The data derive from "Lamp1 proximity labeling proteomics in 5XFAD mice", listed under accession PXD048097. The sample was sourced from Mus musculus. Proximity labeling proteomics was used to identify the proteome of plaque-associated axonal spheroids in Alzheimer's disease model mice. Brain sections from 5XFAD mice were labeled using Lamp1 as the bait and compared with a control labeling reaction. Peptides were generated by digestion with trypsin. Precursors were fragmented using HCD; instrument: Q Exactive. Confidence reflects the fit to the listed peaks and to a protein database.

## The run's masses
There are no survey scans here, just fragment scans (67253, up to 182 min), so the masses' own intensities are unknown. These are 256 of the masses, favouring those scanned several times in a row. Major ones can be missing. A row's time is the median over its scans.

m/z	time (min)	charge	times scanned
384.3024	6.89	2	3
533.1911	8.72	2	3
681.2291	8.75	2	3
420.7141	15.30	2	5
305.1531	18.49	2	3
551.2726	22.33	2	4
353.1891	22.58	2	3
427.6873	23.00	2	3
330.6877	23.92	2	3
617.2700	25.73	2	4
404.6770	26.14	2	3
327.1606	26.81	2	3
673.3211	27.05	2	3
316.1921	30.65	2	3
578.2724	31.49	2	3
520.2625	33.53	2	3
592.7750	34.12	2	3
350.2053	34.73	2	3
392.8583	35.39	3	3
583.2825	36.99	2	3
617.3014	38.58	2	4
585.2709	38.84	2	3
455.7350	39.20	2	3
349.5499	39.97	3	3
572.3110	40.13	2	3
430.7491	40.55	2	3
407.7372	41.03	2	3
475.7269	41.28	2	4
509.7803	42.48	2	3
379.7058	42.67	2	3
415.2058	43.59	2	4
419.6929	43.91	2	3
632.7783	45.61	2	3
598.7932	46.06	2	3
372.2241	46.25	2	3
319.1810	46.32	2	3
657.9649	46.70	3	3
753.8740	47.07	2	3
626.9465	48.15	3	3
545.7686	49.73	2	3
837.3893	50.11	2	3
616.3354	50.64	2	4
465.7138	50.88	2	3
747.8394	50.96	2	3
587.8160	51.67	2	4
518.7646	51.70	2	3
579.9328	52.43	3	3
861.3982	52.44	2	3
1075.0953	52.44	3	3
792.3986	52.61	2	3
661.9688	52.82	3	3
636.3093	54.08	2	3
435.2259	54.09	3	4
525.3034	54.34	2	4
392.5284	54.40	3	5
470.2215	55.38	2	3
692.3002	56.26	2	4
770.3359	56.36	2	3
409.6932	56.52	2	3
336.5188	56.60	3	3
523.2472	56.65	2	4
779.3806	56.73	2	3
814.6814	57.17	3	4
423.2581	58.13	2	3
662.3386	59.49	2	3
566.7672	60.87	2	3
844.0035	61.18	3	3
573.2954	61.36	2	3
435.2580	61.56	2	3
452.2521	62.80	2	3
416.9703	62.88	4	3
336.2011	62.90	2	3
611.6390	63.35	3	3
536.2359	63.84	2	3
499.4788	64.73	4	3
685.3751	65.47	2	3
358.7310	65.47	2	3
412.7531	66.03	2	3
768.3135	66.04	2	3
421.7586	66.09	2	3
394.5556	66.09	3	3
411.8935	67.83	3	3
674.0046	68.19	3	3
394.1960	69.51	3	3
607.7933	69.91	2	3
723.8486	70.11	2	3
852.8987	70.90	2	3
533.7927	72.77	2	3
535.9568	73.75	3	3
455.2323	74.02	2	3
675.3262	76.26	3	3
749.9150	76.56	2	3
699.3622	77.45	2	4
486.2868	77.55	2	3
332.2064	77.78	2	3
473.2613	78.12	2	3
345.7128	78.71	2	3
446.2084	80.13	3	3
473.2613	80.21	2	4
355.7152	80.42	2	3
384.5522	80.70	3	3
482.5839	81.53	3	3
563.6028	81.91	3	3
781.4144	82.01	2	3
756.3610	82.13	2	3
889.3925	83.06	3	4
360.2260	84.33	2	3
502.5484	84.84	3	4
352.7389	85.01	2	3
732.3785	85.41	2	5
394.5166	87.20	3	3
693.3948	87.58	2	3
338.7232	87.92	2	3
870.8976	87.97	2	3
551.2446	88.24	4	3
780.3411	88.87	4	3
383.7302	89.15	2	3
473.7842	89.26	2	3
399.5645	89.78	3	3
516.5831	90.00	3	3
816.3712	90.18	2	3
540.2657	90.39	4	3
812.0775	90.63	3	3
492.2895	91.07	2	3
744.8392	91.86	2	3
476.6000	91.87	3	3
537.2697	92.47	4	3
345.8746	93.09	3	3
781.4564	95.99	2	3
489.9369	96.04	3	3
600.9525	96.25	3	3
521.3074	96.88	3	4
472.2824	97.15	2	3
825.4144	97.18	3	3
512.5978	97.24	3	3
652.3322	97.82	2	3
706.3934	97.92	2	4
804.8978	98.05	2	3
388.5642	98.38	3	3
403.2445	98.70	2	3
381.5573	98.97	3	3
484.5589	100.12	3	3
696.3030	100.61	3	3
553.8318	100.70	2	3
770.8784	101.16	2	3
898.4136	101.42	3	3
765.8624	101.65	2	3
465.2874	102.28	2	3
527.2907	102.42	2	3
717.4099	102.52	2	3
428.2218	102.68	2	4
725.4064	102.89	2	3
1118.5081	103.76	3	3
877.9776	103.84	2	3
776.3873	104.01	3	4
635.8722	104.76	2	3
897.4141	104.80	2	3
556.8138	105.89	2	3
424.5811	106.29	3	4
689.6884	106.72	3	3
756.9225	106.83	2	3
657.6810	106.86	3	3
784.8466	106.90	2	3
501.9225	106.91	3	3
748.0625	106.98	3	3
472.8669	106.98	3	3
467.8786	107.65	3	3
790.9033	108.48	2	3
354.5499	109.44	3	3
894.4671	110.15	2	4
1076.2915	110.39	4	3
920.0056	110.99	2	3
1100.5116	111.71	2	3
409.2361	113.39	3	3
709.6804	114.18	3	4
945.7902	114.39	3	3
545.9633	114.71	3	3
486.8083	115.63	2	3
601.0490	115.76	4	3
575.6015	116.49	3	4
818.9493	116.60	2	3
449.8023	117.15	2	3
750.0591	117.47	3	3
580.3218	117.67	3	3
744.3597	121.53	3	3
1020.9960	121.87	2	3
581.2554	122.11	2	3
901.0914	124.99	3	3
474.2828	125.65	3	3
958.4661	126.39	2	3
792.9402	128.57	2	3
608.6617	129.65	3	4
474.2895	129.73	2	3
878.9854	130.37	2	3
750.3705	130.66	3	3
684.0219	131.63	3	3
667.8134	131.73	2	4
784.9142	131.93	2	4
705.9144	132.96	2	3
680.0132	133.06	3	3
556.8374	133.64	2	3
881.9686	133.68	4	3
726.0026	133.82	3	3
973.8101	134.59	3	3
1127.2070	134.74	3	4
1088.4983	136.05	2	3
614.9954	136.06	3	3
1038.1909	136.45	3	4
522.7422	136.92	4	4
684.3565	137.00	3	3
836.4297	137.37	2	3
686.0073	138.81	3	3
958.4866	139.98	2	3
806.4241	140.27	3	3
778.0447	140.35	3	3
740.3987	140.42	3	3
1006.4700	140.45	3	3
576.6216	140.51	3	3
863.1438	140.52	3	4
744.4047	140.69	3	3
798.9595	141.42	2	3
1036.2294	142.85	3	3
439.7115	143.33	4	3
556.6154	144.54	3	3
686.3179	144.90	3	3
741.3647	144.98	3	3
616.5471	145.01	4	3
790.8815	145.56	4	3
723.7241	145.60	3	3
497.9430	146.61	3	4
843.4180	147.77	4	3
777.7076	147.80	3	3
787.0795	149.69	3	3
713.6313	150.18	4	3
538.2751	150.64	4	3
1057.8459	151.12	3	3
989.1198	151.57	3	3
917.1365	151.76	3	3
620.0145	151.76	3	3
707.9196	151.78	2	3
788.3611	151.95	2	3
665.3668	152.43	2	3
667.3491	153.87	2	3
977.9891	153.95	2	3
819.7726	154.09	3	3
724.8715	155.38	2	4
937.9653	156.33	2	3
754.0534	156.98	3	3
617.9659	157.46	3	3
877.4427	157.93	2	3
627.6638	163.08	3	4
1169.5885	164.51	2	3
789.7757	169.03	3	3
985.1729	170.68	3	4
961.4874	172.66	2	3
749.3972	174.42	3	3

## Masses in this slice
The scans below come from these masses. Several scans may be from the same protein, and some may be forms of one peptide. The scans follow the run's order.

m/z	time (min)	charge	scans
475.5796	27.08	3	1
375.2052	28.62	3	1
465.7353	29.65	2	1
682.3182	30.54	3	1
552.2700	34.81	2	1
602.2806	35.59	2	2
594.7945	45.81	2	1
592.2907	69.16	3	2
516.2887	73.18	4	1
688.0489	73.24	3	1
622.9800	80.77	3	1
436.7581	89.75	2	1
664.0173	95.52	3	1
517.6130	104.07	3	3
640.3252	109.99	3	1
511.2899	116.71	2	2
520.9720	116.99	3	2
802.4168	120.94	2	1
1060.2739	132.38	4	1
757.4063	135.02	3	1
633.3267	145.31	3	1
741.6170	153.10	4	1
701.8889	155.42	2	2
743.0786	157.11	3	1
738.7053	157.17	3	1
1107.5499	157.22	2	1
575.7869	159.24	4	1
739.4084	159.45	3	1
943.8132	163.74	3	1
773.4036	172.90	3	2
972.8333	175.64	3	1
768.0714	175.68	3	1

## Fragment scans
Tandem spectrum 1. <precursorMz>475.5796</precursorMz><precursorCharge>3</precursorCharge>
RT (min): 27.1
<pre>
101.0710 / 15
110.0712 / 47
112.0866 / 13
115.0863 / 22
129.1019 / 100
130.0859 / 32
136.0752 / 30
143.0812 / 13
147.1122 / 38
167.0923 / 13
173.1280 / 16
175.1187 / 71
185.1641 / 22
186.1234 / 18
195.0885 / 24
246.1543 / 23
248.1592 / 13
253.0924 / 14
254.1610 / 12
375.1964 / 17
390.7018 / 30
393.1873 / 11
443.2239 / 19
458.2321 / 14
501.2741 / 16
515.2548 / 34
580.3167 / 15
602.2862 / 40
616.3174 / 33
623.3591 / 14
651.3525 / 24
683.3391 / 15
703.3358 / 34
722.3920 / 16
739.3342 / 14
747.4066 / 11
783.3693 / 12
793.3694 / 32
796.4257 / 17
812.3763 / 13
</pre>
Peak assignments:
175.1187  y1 +R
458.2321  y4 +GPE
515.2548  y5 +G
602.2862  y6 +S
703.3358  y7 +T
443.2239  y13 3+
254.1610  b2 +PR
580.3167  b5 +PTQ
651.3525  b6 +A
722.3920  b7 +A
623.3591  a6
101.0710  imm(Q)
112.0866  imm(R-NH3)
Proposed sequence: PRPTQAATSGGPER, probability 99%
Protein: Capping protein inhibiting regulator of actin like (Cracdl, E9Q3M9)

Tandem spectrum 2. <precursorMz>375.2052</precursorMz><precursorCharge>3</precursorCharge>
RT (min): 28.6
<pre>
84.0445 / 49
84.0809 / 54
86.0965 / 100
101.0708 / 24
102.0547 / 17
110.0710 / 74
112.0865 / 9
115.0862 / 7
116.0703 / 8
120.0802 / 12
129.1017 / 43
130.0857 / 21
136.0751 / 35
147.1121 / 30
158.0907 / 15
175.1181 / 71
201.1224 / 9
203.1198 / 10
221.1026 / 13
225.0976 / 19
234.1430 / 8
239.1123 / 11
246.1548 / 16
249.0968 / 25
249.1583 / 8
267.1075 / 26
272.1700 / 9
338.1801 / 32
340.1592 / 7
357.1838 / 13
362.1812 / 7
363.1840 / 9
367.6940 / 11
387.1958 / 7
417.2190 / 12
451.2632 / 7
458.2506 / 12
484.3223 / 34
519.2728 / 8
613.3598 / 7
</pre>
Peak assignments:
175.1181  y1 +R
417.2190  y3 +NQ
225.0976  b2 +SH
338.1801  b3 +L
451.2632  b4 +L
158.0907  y1-NH3
84.0445  imm(Q-NH3)
86.0965  imm(L/I)
101.0708  imm(Q)
110.0710  imm(H)
112.0865  imm(R-NH3)
Proposed sequence: SHLLQQNQR, probability 95%
Protein: Hamartin (Tsc1, Q9EP53)

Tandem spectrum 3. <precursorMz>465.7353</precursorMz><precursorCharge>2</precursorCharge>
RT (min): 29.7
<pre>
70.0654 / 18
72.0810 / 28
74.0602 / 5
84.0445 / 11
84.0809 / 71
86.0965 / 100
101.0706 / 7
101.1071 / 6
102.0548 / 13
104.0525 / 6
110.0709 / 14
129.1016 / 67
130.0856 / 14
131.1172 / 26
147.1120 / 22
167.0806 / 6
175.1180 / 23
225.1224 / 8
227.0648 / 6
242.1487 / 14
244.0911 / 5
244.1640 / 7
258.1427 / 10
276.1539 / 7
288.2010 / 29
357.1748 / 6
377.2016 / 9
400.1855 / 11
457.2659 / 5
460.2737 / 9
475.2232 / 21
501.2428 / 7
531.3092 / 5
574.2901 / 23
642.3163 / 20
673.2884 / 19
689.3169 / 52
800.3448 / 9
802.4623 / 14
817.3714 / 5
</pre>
Peak assignments:
175.1180  y1 +R
475.2232  y4 +GNE
574.2901  y5 +V
689.3169  y6 +D
817.3714  y7 +Q
242.1487  b2 +LQ
357.1748  b3 +D
800.3448  y7-NH3
400.1855  y7-H2O 2+
225.1224  b2-NH3
244.0911  internal QD
72.0810  imm(V)
84.0445  imm(E-H2O)
86.0965  imm(L/I)
101.0706  imm(Q)
102.0548  imm(E)
Proposed sequence: LQDVGNER, probability 98%
Protein: Threonine synthase-like 1 (Thnsl1, Q8BH55)

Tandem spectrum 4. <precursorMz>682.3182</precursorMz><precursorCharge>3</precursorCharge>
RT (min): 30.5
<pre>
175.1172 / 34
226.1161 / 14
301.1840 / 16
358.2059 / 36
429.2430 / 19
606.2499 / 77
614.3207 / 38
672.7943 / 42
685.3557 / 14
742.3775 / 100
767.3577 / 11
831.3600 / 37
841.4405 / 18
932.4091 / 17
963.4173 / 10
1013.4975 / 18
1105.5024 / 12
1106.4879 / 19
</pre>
Peak assignments:
301.1840  y3 +PGK
358.2059  y4 +G
429.2430  y5 +A
614.3207  y7 +GQ
685.3557  y8 +A
742.3775  y9 +G
841.4405  y10 +V
1013.4975  y12 +GD
606.2499  b6
831.3600  b8 +PQ
767.3577  b8-CH4SO
226.1161  internal PQ
Proposed sequence: KTM[Oxidation]GGDPQNSGDVGAGQAGPGK, probability 90%
Protein: Capping protein inhibiting regulator of actin like (Cracdl, E9Q3M9)

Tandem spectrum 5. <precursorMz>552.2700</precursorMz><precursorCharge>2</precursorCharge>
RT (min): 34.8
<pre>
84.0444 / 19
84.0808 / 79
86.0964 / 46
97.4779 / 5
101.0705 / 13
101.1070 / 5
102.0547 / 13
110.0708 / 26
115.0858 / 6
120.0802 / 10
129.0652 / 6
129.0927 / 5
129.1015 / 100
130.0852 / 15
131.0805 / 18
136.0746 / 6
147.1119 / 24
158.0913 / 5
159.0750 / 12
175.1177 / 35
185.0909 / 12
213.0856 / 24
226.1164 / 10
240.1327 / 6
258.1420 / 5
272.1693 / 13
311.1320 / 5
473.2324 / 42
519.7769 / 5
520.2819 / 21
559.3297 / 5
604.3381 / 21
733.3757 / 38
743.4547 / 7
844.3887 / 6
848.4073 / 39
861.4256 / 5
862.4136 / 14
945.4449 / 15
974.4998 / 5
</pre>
Peak assignments:
175.1177  y1 +R
604.3381  y5
733.3757  y6 +E
848.4073  y7 +D
945.4449  y8 +P
473.2324  y8 2+
159.0750  b2 +AS
158.0913  y1-NH3
131.0805  a2
84.0444  imm(E-H2O)
86.0964  imm(L/I)
101.0705  imm(Q)
102.0547  imm(E)
Proposed sequence: ASPDESQTLR, probability 99%
Protein: Disks large-associated protein 1 (Dlgap1, Q9D415)

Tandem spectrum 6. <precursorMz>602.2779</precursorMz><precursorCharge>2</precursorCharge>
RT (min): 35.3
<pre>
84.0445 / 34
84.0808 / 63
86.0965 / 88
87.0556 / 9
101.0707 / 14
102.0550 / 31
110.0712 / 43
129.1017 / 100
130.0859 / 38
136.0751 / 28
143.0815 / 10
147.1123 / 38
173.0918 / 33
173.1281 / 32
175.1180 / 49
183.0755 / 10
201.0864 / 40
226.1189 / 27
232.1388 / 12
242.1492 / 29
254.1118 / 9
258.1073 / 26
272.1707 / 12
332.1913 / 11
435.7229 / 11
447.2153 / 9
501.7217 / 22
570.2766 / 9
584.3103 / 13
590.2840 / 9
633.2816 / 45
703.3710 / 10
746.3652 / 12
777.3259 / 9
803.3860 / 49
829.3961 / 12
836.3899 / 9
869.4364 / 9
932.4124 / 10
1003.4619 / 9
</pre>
Peak assignments:
147.1123  y1 +K
332.1913  y4 +GAG
447.2153  y5 +D
633.2816  y7 +GE
746.3652  y8 +L
803.3860  y9 +G
1003.4619  y11 +AE
201.0864  b2 +EA
129.1017  y1-H2O
130.0859  y1-NH3
183.0755  b2-H2O
254.1118  b3-H2O
102.0550  a1
173.0918  a2
143.0815  internal AA
258.1073  internal AEG
84.0445  imm(E-H2O)
84.0808  imm(K-NH3)
86.0965  imm(L/I)
Proposed sequence: EAAEGLGEDGAGK, probability 99%
Protein: Capping protein inhibiting regulator of actin like (Cracdl, E9Q3M9)

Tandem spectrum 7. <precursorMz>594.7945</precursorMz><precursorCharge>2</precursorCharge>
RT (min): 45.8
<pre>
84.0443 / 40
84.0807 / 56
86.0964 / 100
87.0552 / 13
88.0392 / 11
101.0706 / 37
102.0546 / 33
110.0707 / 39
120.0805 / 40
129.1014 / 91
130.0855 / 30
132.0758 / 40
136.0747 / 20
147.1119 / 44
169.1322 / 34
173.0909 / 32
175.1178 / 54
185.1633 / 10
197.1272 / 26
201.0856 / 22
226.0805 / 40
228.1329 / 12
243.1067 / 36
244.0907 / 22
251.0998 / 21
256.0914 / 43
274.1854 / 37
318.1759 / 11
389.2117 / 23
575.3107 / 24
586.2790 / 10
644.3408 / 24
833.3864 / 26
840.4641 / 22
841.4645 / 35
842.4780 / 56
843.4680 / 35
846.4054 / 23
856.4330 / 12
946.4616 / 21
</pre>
Peak assignments:
147.1119  y1 +K
318.1759  y3 +GN
389.2117  y4 +A
575.3107  y6 +SV
833.3864  y8 +EE
243.1067  b2 +NQ
129.1014  y1-H2O
130.0855  y1-NH3
226.0805  b2-NH3
87.0552  a1
586.2790  precursor-NH3 2+
228.1329  internal VAG
84.0443  imm(E-H2O)
84.0807  imm(K-NH3)
86.0964  imm(L/I)
101.0706  imm(Q)
102.0546  imm(E)
Proposed sequence: NQLEESVAGNK, probability 99%
Protein: Thyroid hormone receptor interactor 11 (Trip11, B2RY51)

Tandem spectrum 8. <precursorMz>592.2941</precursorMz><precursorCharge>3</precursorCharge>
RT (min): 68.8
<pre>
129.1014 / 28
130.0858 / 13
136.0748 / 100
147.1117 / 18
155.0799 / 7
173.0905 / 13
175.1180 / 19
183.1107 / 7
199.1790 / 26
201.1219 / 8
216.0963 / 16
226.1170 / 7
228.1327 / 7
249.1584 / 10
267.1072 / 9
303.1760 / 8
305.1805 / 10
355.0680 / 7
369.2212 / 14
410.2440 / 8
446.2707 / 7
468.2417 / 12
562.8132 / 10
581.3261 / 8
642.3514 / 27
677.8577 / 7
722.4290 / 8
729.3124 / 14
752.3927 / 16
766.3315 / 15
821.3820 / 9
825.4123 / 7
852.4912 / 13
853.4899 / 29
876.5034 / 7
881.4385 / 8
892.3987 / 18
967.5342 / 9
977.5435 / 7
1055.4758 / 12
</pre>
Peak assignments:
175.1180  y1 +R
369.2212  y3 +PP
249.1584  y4 2+ +K
722.4290  y6 +PQ
410.2440  y7 2+ +P
876.5034  y8 +G
977.5435  y9 +T
562.8132  y10 2+ +F
677.8577  y12 2+ +TE
173.0905  a2
136.0748  imm(Y)
Proposed sequence: EAGYTEFTGPPQKPPR, probability 99%
Protein: Protein-tyrosine kinase 2-beta (Ptk2b, Q9QVP9)

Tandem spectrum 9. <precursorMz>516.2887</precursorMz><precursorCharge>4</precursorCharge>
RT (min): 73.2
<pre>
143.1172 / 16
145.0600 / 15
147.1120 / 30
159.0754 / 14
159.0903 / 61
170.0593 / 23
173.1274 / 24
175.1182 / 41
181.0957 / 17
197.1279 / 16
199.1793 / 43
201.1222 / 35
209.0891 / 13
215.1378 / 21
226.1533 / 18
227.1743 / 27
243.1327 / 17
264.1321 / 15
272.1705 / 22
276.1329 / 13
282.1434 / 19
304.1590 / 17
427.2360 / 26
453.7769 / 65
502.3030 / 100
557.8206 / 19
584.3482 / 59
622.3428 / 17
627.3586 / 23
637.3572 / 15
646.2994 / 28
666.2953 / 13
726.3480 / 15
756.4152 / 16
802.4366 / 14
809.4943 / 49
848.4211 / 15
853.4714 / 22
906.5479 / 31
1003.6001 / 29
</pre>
Peak assignments:
147.1120  y1 +K
584.3482  y5
809.4943  y7 +PK
906.5479  y8 +P
453.7769  y8 2+
1003.6001  y9 +P
502.3030  y9 2+
227.1743  b2 +IL
802.4366  b7
226.1533  y2-H2O
557.8206  y10-H2O 2+
622.3428  y11-NH3 2+
637.3572  b6-H2O
199.1793  a2
215.1378  internal LE-CO
243.1327  internal LE
276.1329  internal FQ
Proposed sequence: ILEPTTFQEPPPKPSRPK, probability 90%
Protein: Protein-tyrosine kinase 2-beta (Ptk2b, Q9QVP9)

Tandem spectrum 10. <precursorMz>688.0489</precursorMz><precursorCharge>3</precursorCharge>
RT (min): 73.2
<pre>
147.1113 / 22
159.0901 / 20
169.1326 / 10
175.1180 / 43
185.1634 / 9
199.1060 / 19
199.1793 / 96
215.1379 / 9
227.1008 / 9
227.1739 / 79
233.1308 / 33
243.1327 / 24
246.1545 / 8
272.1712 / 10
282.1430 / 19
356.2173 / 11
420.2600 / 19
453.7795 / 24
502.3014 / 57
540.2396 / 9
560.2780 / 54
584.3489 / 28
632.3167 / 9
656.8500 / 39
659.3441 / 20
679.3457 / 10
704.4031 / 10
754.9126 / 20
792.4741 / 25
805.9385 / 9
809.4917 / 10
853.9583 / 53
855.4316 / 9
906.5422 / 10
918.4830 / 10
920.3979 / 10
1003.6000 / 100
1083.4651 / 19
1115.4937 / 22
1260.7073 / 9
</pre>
Same neutral mass as scan 9, at another charge and at about the same time. The peaks in common include scan 9's b2, y1, y5, y7, y8, y8 2+, y9 and y9 2+.
Peak assignments:
147.1113  y1 +K
584.3489  y5
809.4917  y7 +PK
906.5422  y8 +P
453.7795  y8 2+
1003.6000  y9 +P
502.3014  y9 2+
1260.7073  y11 +QE
704.4031  y12 2+ +F
754.9126  y13 2+ +T
853.9583  y15 2+ +PT
918.4830  y16 2+ +E
227.1739  b2 +IL
356.2173  b3 +E
792.4741  y7-NH3
199.1793  a2
199.1060  internal PT
215.1379  internal LE-CO
227.1008  internal EP
243.1327  internal LE
420.2600  internal PPPK
Proposed sequence: ILEPTTFQEPPPKPSRPK, probability 99%
Protein: Protein-tyrosine kinase 2-beta (Ptk2b, Q9QVP9)

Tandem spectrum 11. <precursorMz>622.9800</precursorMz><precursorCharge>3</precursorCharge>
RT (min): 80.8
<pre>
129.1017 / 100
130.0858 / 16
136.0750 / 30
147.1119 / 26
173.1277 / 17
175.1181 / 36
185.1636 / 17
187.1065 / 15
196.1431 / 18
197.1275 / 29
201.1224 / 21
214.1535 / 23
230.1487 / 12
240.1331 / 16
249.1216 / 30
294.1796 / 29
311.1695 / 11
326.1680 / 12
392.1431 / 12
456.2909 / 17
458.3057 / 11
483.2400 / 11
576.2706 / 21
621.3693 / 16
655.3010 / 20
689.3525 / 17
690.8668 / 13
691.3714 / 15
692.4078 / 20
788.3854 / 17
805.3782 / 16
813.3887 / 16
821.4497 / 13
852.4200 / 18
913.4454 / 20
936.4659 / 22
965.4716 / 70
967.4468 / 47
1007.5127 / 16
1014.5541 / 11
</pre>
Peak assignments:
147.1119  y1 +K
294.1796  y2 +F
965.4716  y8
483.2400  y8 2+
813.3887  y14 2+
129.1017  y1-H2O
130.0858  y1-NH3
326.1680  b3-NH3
655.3010  b6-H2O
214.1535  a2
Proposed sequence: QLTSQDTKPTC[Carbamidomethyl]LAEFK, probability 90%
Protein: Protein-tyrosine kinase 2-beta (Ptk2b, Q9QVP9)

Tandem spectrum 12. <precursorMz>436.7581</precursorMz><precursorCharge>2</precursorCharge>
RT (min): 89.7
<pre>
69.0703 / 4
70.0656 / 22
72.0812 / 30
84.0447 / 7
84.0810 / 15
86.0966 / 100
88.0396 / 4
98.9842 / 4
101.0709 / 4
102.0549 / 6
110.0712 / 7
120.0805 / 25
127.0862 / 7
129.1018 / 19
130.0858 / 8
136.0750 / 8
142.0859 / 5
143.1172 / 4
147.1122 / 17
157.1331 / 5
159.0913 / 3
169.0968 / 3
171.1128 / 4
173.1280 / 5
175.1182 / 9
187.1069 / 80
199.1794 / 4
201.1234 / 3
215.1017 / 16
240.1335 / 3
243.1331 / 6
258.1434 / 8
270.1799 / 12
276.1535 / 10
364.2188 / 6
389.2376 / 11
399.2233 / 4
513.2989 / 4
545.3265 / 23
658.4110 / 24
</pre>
Peak assignments:
147.1122  y1 +K
276.1535  y2 +E
389.2376  y3 +L
545.3265  y5 +GV
658.4110  y6 +I
215.1017  b2 +DV
129.1018  y1-H2O
130.0858  y1-NH3
258.1434  y2-H2O
88.0396  a1
187.1069  a2
143.1172  internal IG-CO
171.1128  internal IG
243.1331  internal LE
270.1799  internal VIG
399.2233  internal GVLE
72.0812  imm(V)
84.0447  imm(E-H2O)
84.0810  imm(K-NH3)
86.0966  imm(L/I)
102.0549  imm(E)
Proposed sequence: DVIGVLEK, probability 99%
Protein: Protein-tyrosine kinase 2-beta (Ptk2b, Q9QVP9)

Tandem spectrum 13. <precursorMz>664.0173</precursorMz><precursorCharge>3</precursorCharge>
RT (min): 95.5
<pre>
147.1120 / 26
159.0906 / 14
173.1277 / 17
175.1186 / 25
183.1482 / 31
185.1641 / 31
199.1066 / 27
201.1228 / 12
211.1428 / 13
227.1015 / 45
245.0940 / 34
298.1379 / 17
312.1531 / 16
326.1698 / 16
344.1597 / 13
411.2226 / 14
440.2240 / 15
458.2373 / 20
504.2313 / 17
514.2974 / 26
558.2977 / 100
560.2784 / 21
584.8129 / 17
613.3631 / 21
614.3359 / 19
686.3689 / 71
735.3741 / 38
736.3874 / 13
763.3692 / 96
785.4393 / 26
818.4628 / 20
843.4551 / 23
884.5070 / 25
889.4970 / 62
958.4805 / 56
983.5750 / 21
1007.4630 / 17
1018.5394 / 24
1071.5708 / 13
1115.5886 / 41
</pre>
Peak assignments:
147.1120  y1 +K
686.3689  y6
785.4393  y7 +V
884.5070  y8 +V
983.5750  y9 +V
614.3359  y11 2+ +PM[Oxidation]
440.2240  b4
763.3692  b7 +PPE
1007.4630  b9 +PM[Oxidation]
504.2313  b9 2+
735.3741  a7
312.1531  internal PVD
411.2226  internal VPVD
Proposed sequence: RPEGPPEPM[Oxidation]VVVPVDVEK, probability 90%
Protein: Protein-tyrosine kinase 2-beta (Ptk2b, Q9QVP9)
Likely co-fragmented peptide: LVPEAAEITASVK, 2+, precursor 664.38. Ions: y8 818.4628, y9 889.4970, y10 1018.5394, y11 1115.5886

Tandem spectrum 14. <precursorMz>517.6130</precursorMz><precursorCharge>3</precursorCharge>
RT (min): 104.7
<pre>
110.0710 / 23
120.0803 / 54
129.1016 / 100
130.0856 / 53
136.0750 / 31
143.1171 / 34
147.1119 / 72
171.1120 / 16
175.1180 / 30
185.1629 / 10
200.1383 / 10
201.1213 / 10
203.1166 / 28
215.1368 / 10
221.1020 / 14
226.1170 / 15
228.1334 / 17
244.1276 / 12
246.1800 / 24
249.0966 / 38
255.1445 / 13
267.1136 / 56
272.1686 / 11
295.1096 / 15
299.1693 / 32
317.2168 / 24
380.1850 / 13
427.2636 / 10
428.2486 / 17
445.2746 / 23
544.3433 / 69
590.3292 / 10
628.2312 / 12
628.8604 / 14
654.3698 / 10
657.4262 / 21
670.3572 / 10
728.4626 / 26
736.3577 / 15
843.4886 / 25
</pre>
Peak assignments:
147.1119  y1 +K
246.1800  y2 +V
317.2168  y3 +A
445.2746  y4 +Q
544.3433  y5 +V
657.4262  y6 +I
728.4626  y7 +A
843.4886  y8 +D
628.8604  y12 2+
295.1096  b2 +M[Oxidation]F
129.1016  y1-H2O
130.0856  y1-NH3
427.2636  y4-H2O
428.2486  y4-NH3
267.1136  a2
143.1171  internal GI-CO
171.1120  internal GI
200.1383  internal VQ-CO
228.1334  internal VQ
244.1276  internal DK
299.1693  internal VQA
120.0803  imm(F)
Proposed sequence: M[Oxidation]FGIDKDAIVQAVK, probability 99%
Protein: Transketolase (Tkt, P40142)

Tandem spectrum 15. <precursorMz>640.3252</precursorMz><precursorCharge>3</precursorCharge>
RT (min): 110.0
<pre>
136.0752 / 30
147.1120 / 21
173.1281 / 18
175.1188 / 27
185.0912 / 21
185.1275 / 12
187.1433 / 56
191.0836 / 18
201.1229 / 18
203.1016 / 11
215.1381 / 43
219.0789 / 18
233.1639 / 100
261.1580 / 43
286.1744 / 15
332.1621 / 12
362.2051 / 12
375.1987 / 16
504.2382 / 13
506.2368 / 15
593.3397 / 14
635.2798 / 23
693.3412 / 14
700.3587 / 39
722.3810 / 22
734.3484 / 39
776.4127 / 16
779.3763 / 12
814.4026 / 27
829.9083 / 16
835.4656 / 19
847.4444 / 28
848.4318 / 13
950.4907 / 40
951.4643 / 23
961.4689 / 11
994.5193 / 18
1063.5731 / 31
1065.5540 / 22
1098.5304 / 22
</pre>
Peak assignments:
147.1120  y1 +K
375.1987  y3 +NN
504.2382  y4 +E
700.3587  y6 +PV
814.4026  y7 +N
951.4643  y8 +H
1098.5304  y9 +F
693.3412  y12 2+ +SSI
779.3763  y14 2+ +TA
261.1580  b2 +FL
362.2051  b3 +T
829.9083  b15 2+
950.4907  b9-H2O
233.1639  a2
173.1281  internal SI-CO
185.0912  internal TT-H2O
187.1433  internal LT-CO
201.1229  internal SI
203.1016  internal TT
215.1381  internal LT
Proposed sequence: FLTTASSIFHNPVENNK, probability 99%
Protein: Transcription termination factor 2, mitochondrial (Mterf2, Q8BKY8)
Likely co-fragmented peptide: EGMNIVEAMER, 2+, precursor 639.79. Ions: y1 175.1188, y4 506.2368, y5 635.2798, y6 734.3484, y8 961.4689

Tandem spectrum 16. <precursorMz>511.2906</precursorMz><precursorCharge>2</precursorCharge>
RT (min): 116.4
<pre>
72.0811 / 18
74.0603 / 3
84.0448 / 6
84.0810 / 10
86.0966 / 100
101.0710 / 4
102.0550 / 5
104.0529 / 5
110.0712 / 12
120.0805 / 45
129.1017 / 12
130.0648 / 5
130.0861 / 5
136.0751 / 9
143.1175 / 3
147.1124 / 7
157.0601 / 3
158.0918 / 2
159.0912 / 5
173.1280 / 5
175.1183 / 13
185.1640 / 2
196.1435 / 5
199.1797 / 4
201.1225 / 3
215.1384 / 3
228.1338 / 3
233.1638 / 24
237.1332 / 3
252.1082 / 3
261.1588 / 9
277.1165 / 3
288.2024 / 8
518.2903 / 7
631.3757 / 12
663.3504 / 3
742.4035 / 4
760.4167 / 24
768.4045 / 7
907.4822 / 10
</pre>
Peak assignments: none
Proposed sequence: none found

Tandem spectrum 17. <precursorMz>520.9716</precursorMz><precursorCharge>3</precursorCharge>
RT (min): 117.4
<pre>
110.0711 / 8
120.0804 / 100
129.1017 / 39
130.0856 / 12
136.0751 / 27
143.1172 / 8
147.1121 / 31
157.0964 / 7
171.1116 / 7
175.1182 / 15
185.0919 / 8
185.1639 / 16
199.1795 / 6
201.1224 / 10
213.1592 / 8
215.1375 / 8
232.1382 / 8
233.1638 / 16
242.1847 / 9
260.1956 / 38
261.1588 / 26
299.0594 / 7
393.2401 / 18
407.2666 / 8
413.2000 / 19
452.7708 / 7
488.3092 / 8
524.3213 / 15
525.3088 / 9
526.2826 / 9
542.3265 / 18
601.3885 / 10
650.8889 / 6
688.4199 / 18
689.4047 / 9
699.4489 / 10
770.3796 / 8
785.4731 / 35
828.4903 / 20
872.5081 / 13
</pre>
Peak assignments:
147.1121  y1 +K
260.1956  y2 +L
488.3092  y4 +DI
601.3885  y5 +I
688.4199  y6 +S
785.4731  y7 +P
393.2401  y7 2+
872.5081  y8 +S
242.1847  b2 +KL
542.3265  b5 +AQT
129.1017  y1-H2O
130.0856  y1-NH3
524.3213  b5-H2O
157.0964  internal SP-CO
185.0919  internal SP
201.1224  internal SI
413.2000  internal PSID
526.2826  internal PSIDI
120.0804  imm(F)
Proposed sequence: KLAQTFSPSIDILK, probability 99%
Protein: Threonine synthase-like 1 (Thnsl1, Q8BH55)

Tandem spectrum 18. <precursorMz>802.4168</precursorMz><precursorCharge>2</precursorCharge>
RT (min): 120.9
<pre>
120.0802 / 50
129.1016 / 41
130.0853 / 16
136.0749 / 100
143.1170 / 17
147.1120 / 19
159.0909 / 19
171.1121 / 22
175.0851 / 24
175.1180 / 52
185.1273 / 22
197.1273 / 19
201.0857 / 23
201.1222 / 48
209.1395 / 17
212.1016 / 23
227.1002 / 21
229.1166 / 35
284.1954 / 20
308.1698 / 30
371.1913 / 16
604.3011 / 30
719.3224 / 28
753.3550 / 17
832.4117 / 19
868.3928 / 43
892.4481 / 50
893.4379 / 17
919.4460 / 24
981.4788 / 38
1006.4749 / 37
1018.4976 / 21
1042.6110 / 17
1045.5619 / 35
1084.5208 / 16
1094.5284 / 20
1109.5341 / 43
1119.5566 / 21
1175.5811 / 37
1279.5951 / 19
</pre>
Peak assignments:
175.1180  y1 +R
868.3928  y7
981.4788  y8 +L
1109.5341  y9 +Q
171.1121  b2 +IG
143.1170  a2
136.0749  imm(Y)
Proposed sequence: IGPNIQLAEC[Carbamidomethyl]YGLR, probability 90%
Protein: Protein-tyrosine kinase 2-beta (Ptk2b, Q9QVP9)
Likely co-fragmented peptide: LAVEALSSLDGDLSGR, 2+, precursor 801.92. Ions: b2 185.1273, b3 284.1954, y6 604.3011, y8 832.4117, y9 919.4460, y10 1006.4749, y11 1119.5566

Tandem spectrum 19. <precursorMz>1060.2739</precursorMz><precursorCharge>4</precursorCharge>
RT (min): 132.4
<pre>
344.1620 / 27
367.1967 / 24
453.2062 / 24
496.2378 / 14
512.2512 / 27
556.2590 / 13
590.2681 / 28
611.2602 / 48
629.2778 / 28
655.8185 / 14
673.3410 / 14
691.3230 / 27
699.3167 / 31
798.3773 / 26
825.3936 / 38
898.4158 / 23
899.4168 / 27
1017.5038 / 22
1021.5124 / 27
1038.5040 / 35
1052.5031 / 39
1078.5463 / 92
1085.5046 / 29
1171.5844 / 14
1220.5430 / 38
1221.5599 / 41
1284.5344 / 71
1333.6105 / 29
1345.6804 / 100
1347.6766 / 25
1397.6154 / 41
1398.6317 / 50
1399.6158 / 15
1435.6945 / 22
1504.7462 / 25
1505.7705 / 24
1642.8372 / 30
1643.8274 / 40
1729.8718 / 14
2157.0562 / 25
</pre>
Peak assignments:
1345.6804  y12
673.3410  y12 2+
1642.8372  y15 +PSL
1729.8718  y16 +S
1078.5463  y20 2+
1171.5844  y22 2+ +SV
629.2778  b6
898.4158  b9 +PAT
1021.5124  y19-NH3 2+
611.2602  b6-H2O
344.1620  internal PM[Oxidation]V
367.1967  internal PATP
496.2378  internal PATPE
556.2590  internal PEVTE
899.4168  b9 M+1
1643.8274  y15 M+1
Proposed sequence: DEPSSLPATPEVTEPM[Oxidation]VVSVPSLESPSLPESSPNHILHSK picked at isotope +1, probability 55%
Protein: Capping protein inhibiting regulator of actin like (Cracdl, E9Q3M9), if the peptide is right

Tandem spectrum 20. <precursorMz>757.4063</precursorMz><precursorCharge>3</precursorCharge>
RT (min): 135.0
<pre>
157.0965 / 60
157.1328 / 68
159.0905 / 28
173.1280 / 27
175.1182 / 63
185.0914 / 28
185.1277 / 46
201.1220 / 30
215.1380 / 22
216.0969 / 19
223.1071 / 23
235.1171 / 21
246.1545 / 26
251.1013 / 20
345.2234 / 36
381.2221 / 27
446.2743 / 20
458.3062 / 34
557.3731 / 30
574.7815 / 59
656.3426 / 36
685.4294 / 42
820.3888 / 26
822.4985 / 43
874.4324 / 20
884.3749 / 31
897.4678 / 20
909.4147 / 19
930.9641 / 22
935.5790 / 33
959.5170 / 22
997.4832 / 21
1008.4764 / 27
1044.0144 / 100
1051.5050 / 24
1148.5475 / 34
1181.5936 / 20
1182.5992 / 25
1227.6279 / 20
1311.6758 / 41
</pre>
Peak assignments:
175.1182  y1 +R
246.1545  y2 +A
345.2234  y3 +V
458.3062  y4 +I
557.3731  y5 +V
685.4294  y6 +Q
822.4985  y7 +H
935.5790  y8 +L
1311.6758  y11 +PC[Trioxidation]Q
656.3426  y11 2+
185.1277  b2 +AL
959.5170  b9
157.1328  a2
446.2743  internal GFKL
Proposed sequence: ALEEAGFKLPC[Trioxidation]QLHQVIVAR, probability 85%
Protein: Calpain-2 catalytic subunit (Capn2, O08529)

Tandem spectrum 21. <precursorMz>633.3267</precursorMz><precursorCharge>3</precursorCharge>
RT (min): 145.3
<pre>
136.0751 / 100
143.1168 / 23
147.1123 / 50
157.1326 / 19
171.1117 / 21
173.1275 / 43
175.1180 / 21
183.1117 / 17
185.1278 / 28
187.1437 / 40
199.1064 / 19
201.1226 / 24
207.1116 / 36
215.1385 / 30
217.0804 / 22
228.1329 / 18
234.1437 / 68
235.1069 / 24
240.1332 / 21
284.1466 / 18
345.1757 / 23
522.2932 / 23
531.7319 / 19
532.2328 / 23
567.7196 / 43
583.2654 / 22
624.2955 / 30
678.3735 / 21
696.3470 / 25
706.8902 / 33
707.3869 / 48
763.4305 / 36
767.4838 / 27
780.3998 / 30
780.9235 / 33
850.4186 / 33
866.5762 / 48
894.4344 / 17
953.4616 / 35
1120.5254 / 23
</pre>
Peak assignments:
147.1123  y1 +K
624.2955  y5
894.4344  y8 +NGV
1120.5254  y10 +PE
185.1278  b2 +IA
157.1326  a2
Proposed sequence: IAVVTFFPENGVSDFQK, probability 90%
Protein: Threonine synthase-like 1 (Thnsl1, Q8BH55)

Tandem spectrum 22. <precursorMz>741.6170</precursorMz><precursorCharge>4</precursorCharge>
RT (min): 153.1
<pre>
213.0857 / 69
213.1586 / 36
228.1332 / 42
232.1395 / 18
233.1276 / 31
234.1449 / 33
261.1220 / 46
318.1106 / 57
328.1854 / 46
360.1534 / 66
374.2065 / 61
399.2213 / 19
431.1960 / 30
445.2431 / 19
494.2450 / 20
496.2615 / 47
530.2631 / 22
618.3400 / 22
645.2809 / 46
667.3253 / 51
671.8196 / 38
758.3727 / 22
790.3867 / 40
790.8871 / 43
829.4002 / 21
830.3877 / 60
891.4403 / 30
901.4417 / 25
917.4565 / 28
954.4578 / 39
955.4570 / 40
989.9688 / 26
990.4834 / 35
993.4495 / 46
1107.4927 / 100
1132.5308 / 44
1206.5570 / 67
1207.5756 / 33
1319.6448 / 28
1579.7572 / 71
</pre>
Peak assignments:
234.1449  y2 +SK
618.3400  y6
954.4578  y17 2+
989.9688  y18 2+ +A
1132.5308  y21 2+ +GDL
228.1332  b2 +NL
Proposed sequence: NLPDFLGDLASEEDSIEKDKEEAAISK, probability 60%
Protein: Hamartin (Tsc1, Q9EP53), if the peptide is right
Likely co-fragmented peptide: VLDAMLPYLVNYYGNPHSR, 3+, precursor 741.37. Ions: b2 213.1586, b3 328.1854, b4 399.2213, y4 496.2615, b5 530.2631, y6 667.3253, y7 830.3877, y8 993.4495, y9 1107.4927, y10 1206.5570, y11 1319.6448, y13 1579.7572

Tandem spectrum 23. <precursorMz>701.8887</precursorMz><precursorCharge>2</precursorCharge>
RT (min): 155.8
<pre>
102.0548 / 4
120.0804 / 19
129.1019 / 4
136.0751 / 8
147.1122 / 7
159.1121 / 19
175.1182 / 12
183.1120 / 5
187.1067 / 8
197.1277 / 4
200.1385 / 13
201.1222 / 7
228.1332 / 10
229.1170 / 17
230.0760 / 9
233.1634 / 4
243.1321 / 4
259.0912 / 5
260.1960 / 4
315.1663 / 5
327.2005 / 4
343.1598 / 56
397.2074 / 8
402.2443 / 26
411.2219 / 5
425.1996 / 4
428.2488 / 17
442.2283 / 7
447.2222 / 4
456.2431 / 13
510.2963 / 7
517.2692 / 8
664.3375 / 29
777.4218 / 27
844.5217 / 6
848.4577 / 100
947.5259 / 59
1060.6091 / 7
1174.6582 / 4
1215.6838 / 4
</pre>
Peak assignments:
175.1182  y1 +R
402.2443  y3 +IN
517.2692  y4 +D
664.3375  y5 +F
777.4218  y6 +I
848.4577  y7 +A
947.5259  y8 +V
1060.6091  y9 +L
1174.6582  y10 +N
229.1170  b2 +LD
343.1598  b3 +N
456.2431  b4 +L
201.1222  a2
315.1663  a3
428.2488  a4
200.1385  internal NL-CO
228.1332  internal NL
230.0760  internal DN
327.2005  internal NLV
442.2283  internal DNLV
447.2222  internal AIFD
120.0804  imm(F)
Proposed sequence: LDNLVAIFDINR, probability 99%
Protein: Transketolase (Tkt, P40142)

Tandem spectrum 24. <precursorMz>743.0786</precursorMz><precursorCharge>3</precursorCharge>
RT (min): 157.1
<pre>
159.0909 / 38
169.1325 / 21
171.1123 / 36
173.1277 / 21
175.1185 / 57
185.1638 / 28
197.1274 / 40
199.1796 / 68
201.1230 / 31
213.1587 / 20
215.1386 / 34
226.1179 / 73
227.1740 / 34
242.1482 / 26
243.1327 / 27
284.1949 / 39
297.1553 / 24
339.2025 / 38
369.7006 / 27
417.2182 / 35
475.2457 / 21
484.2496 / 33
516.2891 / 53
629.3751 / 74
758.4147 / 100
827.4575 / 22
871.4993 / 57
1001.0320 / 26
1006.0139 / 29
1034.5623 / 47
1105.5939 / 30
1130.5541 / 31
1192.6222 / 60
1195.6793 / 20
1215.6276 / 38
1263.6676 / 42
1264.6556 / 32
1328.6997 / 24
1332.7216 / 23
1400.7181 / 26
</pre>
Peak assignments:
175.1185  y1 +R
417.2182  y3 +NQ
516.2891  y4 +V
629.3751  y5 +L
758.4147  y6 +E
871.4993  y7 +L
1034.5623  y8 +Y
1105.5939  y9 +A
1192.6222  y10 +S
1263.6676  y11 +A
1400.7181  y12 +H
1001.0320  y17 2+
227.1740  b2 +LL
199.1796  a2
185.1638  internal IV-CO
213.1587  internal IV
215.1386  internal LE-CO
226.1179  internal PQ
242.1482  internal QI
243.1327  internal LE
339.2025  internal LPQ
Proposed sequence: LLPQIVYHASAYLELVNQR, probability 99%
Protein: Threonine synthase-like 1 (Thnsl1, Q8BH55)

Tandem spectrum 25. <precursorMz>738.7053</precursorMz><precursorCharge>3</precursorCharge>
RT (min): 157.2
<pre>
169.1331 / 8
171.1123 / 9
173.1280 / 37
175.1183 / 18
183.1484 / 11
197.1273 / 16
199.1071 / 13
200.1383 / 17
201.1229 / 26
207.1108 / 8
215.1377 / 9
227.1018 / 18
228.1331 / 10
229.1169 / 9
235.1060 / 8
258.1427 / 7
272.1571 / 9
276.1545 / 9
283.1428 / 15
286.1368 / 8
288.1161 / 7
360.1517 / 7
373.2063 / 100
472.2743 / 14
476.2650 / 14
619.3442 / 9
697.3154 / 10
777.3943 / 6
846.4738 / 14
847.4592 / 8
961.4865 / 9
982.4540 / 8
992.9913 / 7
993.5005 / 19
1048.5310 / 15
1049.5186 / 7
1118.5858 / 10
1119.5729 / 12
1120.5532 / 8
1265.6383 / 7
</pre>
Peak assignments:
276.1545  y2 +EK
373.2063  y3 +P
472.2743  y4 +V
619.3442  y5 +F
846.4738  y8 +GGL
961.4865  y9 +D
1048.5310  y10 +S
1119.5729  y11 +A
697.3154  b6
982.4540  b9 +VEG
258.1427  y2-H2O
228.1331  y4-NH3 2+
283.1428  a2
169.1331  internal VP-CO
171.1123  internal AV
197.1273  internal VP
199.1071  internal PE-CO
201.1229  internal VE-CO
207.1108  internal FS-CO
227.1018  internal PE
229.1169  internal VE
235.1060  internal FS
286.1368  internal VEG
288.1161  internal SEA
Proposed sequence: YFSEAVVEGLASDGGLFVPEK, probability 99%
Protein: Threonine synthase-like 1 (Thnsl1, Q8BH55)

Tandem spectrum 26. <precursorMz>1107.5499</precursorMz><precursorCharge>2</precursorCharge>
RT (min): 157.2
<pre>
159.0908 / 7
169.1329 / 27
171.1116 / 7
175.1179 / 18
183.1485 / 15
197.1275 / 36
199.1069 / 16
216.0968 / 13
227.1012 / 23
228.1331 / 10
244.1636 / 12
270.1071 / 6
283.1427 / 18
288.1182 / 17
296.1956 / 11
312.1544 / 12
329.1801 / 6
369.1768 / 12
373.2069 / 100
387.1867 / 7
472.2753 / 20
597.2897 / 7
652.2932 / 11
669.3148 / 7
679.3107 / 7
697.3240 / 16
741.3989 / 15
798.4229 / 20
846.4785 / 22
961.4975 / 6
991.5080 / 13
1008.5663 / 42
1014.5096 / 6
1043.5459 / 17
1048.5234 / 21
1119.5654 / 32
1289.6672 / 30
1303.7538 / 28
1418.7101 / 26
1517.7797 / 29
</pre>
Same neutral mass as scan 25, at another charge and at about the same time. Shared peaks include scan 25's b6, y3, y4, y9, y10 and y11.
Peak assignments:
373.2069  y3 +PEK
472.2753  y4 +V
961.4975  y9
1048.5234  y10 +S
1119.5654  y11 +A
1289.6672  y13 +GL
1418.7101  y14 +E
1517.7797  y15 +V
697.3240  b6
679.3107  b6-H2O
283.1427  a2
169.1329  internal VP-CO
171.1116  internal AV
197.1275  internal VP
199.1069  internal PE-CO
227.1012  internal PE
228.1331  internal GGL
270.1071  internal SEA-H2O
288.1182  internal SEA
329.1801  internal GLAS
387.1867  internal SEAV
Proposed sequence: YFSEAVVEGLASDGGLFVPEK, probability 90%
Protein: Threonine synthase-like 1 (Thnsl1, Q8BH55)

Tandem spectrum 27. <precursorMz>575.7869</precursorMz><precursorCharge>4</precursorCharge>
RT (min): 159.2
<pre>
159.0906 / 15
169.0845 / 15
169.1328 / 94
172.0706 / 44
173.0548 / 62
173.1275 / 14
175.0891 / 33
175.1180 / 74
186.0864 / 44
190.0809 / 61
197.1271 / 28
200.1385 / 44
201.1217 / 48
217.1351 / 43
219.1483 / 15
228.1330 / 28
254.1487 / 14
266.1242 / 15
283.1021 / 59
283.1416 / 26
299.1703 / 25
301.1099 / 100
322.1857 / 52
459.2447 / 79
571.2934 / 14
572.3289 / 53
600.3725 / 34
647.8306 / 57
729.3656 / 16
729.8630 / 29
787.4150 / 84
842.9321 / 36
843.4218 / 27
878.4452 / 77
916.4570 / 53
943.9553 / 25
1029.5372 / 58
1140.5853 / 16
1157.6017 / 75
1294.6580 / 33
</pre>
Peak assignments:
175.1180  y1 +R
322.1857  y2 +F
459.2447  y3 +H
572.3289  y4 +L
787.4150  y6 +SQ
916.4570  y7 +E
1029.5372  y8 +L
1157.6017  y9 +Q
1294.6580  y10 +H
647.8306  y10 2+
729.3656  y11 2+ +Y
842.9321  y13 2+ +NL
878.4452  y14 2+ +A
943.9553  y15 2+ +M
173.0548  b2 +DG
301.1099  b3 +Q
1140.5853  y9-NH3
283.1021  b3-H2O
186.0864  internal GQ
200.1385  internal NL-CO
228.1330  internal NL
266.1242  internal HQ
299.1703  internal GQL
Proposed sequence: DGQLMANLYHQLESQLHFR, probability 99%
Protein: Threonine synthase-like 1 (Thnsl1, Q8BH55)

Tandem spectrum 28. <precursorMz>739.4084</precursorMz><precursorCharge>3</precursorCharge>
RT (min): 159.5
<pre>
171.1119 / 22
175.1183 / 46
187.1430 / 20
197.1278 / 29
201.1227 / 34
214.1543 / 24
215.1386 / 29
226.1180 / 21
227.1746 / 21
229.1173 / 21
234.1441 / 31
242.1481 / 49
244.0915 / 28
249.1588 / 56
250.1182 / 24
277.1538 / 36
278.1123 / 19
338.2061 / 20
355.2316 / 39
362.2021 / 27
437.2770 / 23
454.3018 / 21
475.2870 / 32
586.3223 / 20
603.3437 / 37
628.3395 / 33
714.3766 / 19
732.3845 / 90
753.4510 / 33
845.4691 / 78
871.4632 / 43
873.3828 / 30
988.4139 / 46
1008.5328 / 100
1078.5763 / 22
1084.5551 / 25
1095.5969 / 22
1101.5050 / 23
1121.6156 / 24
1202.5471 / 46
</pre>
Peak assignments:
234.1441  y2 +SK
362.2021  y3 +Q
475.2870  y4 +L
603.3437  y5 +Q
732.3845  y6 +E
845.4691  y7 +L
1008.5328  y8 +Y
1121.6156  y9 +L
242.1481  b2 +QL
355.2316  b3 +L
454.3018  b4 +V
753.4510  b7 +LGE
1095.5969  b10 +VNE
586.3223  y5-NH3
714.3766  y6-H2O
338.2061  b3-NH3
437.2770  b4-NH3
1078.5763  b10-NH3
214.1543  a2
171.1119  internal LG
201.1227  internal EV-CO
227.1746  internal LL
229.1173  internal EV
244.0915  internal NE
Proposed sequence: QLLVLGEVNELYLEQLQSK, probability 99%
Protein: Hamartin (Tsc1, Q9EP53)
Likely co-fragmented peptide: YLTLDSFDAMFR, 2+, precursor 739.85. Ions: y1 175.1183, b2 277.1538, y7 873.3828, y8 988.4139, y9 1101.5050, y10 1202.5471

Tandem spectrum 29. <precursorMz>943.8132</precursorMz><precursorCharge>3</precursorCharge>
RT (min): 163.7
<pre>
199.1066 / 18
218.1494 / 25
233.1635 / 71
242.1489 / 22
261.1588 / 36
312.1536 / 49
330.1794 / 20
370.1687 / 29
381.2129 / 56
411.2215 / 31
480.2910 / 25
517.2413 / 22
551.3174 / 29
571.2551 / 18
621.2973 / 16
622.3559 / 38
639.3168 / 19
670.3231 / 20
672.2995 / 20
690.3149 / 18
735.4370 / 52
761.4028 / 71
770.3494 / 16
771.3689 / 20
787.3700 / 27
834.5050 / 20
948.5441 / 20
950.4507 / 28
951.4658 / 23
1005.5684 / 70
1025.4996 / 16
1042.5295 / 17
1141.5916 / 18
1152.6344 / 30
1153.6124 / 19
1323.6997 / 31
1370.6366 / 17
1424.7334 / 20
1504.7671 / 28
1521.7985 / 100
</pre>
Peak assignments:
218.1494  y2 +AK
381.2129  y3 +Y
551.3174  y5 +AV
622.3559  y6 +A
735.4370  y7 +L
834.5050  y8 +V
948.5441  y9 +N
1005.5684  y10 +G
1152.6344  y11 +F
1323.6997  y13 +GN
1424.7334  y14 +T
1521.7985  y15 +P
761.4028  y15 2+
261.1588  b2 +FI
639.3168  b6
950.4507  b9 +PVD
1504.7671  y15-NH3
330.1794  b3-H2O
621.2973  b6-H2O
233.1635  a2
199.1066  internal PT
242.1489  internal AAV
312.1536  internal PVD
370.1687  internal PTGN
411.2215  internal PVDV
517.2413  internal PTGNF
571.2551  internal PVDVC[Carbamidomethyl]
670.3231  internal PVDVC[Carbamidomethyl]V
Proposed sequence: FISFGSPVDVC[Carbamidomethyl]VPTGNFGNVLAAVYAK, probability 99%
Protein: Threonine synthase-like 1 (Thnsl1, Q8BH55)

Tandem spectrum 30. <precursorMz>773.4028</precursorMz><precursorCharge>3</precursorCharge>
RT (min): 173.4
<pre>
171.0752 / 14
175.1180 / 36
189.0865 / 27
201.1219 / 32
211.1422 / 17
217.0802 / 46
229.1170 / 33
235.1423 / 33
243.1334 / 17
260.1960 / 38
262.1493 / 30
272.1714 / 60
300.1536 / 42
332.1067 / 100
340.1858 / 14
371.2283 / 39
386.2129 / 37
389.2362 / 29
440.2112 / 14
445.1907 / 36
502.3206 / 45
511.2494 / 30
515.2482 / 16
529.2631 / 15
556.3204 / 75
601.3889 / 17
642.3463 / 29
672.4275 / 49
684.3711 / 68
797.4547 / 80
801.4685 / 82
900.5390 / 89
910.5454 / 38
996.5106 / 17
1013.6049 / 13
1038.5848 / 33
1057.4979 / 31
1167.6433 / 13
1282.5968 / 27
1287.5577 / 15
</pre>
Peak assignments:
260.1960  y2 +LK
389.2362  y3 +E
502.3206  y4 +L
601.3889  y5 +V
672.4275  y6 +A
801.4685  y7 +E
900.5390  y8 +V
1013.6049  y9 +L
217.0802  b2 +TD
332.1067  b3 +D
445.1907  b4 +L
1057.4979  b9
371.2283  y3-H2O
1287.5577  b11-H2O
189.0865  a2
201.1219  internal DL-CO
229.1170  internal DL
243.1334  internal LE
300.1536  internal VEA
Proposed sequence: TDDLVYHNVM[Oxidation]TLVEAVLELK, probability 99%
Protein: Protein-tyrosine kinase 2-beta (Ptk2b, Q9QVP9)

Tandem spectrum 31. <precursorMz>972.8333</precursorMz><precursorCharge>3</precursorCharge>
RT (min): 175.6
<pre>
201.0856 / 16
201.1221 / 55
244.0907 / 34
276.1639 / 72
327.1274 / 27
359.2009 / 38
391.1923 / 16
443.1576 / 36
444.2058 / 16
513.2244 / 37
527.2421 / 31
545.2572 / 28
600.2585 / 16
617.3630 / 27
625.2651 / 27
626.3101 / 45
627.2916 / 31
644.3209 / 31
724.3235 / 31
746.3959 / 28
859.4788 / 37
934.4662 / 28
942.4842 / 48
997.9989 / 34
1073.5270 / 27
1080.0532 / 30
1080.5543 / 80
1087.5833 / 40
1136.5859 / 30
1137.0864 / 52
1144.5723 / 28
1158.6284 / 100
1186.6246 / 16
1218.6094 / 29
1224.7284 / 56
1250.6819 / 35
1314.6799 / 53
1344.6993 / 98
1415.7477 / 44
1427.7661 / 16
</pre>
Peak assignments:
625.2651  y5
724.3235  y6 +V
1073.5270  y9 +HLV
1144.5723  y10 +A
1314.6799  y12 +GI
1427.7661  y13 +L
942.4842  y19 2+
1080.5543  y21 2+ +FQ[Deamidated]
1137.0864  y22 2+ +L
1186.6246  y23 2+ +V
201.1221  b2 +LS
444.2058  b4 +DQ
545.2572  b5 +T
644.3209  b6 +V
1218.6094  b12
1250.6819  y12-CH4SO
997.9989  y20-H2O 2+
527.2421  b5-H2O
626.3101  b6-H2O
627.2916  b6-NH3
201.0856  internal EA
244.0907  internal DQ
Proposed sequence: LSDQTVLFQ[Deamidated]GAGEAALGIAHLVVMAM[Oxidation]EK, probability 45%; or LSDQTVLFQ[Deamidated]GAGEAALGIAHLVVM[Oxidation]AMEK, probability 35%; or LSDQTVLFQGAGEAALGIAHLVVM[Oxidation]AMEK picked at isotope +1, probability 5%
Protein: NADP-dependent malic enzyme (Me1, P06801)

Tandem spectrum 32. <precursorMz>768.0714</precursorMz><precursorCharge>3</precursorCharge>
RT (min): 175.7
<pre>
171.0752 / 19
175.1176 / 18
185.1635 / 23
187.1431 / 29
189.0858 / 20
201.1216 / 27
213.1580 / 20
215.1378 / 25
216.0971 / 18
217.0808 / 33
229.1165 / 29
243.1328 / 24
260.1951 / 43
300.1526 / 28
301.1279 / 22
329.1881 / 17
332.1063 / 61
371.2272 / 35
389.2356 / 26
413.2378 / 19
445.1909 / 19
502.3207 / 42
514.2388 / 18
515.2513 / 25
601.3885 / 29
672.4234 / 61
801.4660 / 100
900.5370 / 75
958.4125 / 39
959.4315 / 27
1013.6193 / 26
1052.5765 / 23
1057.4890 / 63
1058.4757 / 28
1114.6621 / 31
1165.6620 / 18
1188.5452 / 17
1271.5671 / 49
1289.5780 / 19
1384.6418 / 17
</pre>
Against scan 30, the neutral mass is about 15.99 Da lighter. Recurring here: scan 30's y2, y3, y4, y5, y6, y7, y8 and y9.
Peak assignments:
260.1951  y2 +LK
389.2356  y3 +E
502.3207  y4 +L
601.3885  y5 +V
672.4234  y6 +A
801.4660  y7 +E
900.5370  y8 +V
1013.6193  y9 +L
1114.6621  y10 +T
217.0808  b2 +TD
332.1063  b3 +D
445.1909  b4 +L
958.4125  b8
1057.4890  b9 +V
1289.5780  b11 +MT
371.2272  y3-H2O
1271.5671  b11-H2O
1384.6418  b12-H2O
189.0858  a2
185.1635  internal LV-CO
187.1431  internal TL-CO
201.1216  internal DL-CO
213.1580  internal LV
215.1378  internal TL
229.1165  internal DL
243.1328  internal LE
300.1526  internal VEA
301.1279  internal YH
413.2378  internal LVEA
514.2388  internal VYHN
Proposed sequence: TDDLVYHNVMTLVEAVLELK, probability 99%
Protein: Protein-tyrosine kinase 2-beta (Ptk2b, Q9QVP9)

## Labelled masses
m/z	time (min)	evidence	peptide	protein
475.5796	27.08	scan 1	PRPTQAATSGGPER	Cracdl
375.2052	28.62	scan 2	SHLLQQNQR	Tsc1
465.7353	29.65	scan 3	LQDVGNER	Thnsl1
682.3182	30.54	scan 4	KTM[Oxidation]GGDPQNSGDVGAGQAGPGK	Cracdl
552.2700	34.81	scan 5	ASPDESQTLR	Dlgap1
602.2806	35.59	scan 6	EAAEGLGEDGAGK	Cracdl
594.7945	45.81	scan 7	NQLEESVAGNK	Trip11
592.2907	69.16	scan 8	EAGYTEFTGPPQKPPR	Ptk2b
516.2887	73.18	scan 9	ILEPTTFQEPPPKPSRPK	Ptk2b
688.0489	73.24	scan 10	ILEPTTFQEPPPKPSRPK	Ptk2b
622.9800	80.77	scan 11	QLTSQDTKPTC[Carbamidomethyl]LAEFK	Ptk2b
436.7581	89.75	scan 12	DVIGVLEK	Ptk2b
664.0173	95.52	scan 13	RPEGPPEPM[Oxidation]VVVPVDVEK	Ptk2b
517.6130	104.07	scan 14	M[Oxidation]FGIDKDAIVQAVK	Tkt
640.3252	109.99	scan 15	FLTTASSIFHNPVENNK	Mterf2
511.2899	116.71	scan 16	unknown	-
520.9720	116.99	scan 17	KLAQTFSPSIDILK	Thnsl1
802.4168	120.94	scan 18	IGPNIQLAEC[Carbamidomethyl]YGLR	Ptk2b
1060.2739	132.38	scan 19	DEPSSLPATPEVTEPM[Oxidation]VVSVPSLESPSLPESSPNHILHSK picked at isotope +1 (uncertain)	Cracdl, if the peptide is right
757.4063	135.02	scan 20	ALEEAGFKLPC[Trioxidation]QLHQVIVAR	Capn2
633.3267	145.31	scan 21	IAVVTFFPENGVSDFQK	Thnsl1
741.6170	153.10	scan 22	NLPDFLGDLASEEDSIEKDKEEAAISK (uncertain)	Tsc1, if the peptide is right
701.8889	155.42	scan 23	LDNLVAIFDINR	Tkt
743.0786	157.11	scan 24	LLPQIVYHASAYLELVNQR	Thnsl1
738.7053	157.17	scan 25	YFSEAVVEGLASDGGLFVPEK	Thnsl1
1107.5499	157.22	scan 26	YFSEAVVEGLASDGGLFVPEK	Thnsl1
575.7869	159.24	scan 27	DGQLMANLYHQLESQLHFR	Thnsl1
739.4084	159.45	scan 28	QLLVLGEVNELYLEQLQSK	Tsc1
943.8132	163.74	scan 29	FISFGSPVDVC[Carbamidomethyl]VPTGNFGNVLAAVYAK	Thnsl1
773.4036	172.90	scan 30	TDDLVYHNVM[Oxidation]TLVEAVLELK	Ptk2b
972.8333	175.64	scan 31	LSDQTVLFQ[Deamidated]GAGEAALGIAHLVVMAM[Oxidation]EK (modification uncertain)	Me1
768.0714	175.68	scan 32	TDDLVYHNVMTLVEAVLELK	Ptk2b

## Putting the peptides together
- Scans 1, 4 and 6: 3 peptides of Capping protein inhibiting regulator of actin like (Cracdl, E9Q3M9). These scans cover residues 13-25, 754-767 and 845-866 of its 1175 residues. Scan 19 may belong here too.
- Scans 2 and 28: 2 peptides of Hamartin (Tsc1, Q9EP53). These scans cover residues 848-866 and 890-898 of its 1161 residues. Scan 22 may belong here too.
- Scans 3, 17, 21, 24, 25, 26, 27 and 29: 7 peptides of Threonine synthase-like 1 (Thnsl1, Q8BH55). These scans cover residues 103-110, 250-270, 401-417, 476-521, 555-568 and 583-601 of its 747 residues.
- Scans 8, 9, 10, 11, 12, 13, 18, 30 and 32: 7 peptides of Protein-tyrosine kinase 2-beta (Ptk2b, Q9QVP9). These scans cover residues 18-35, 80-93, 288-303, 633-640, 704-721, 846-861 and 876-895 of its 1009 residues.
- Scans 14 and 23: 2 peptides of Transketolase (Tkt, P40142). These scans cover residues 175-186 and 604-617 of its 623 residues.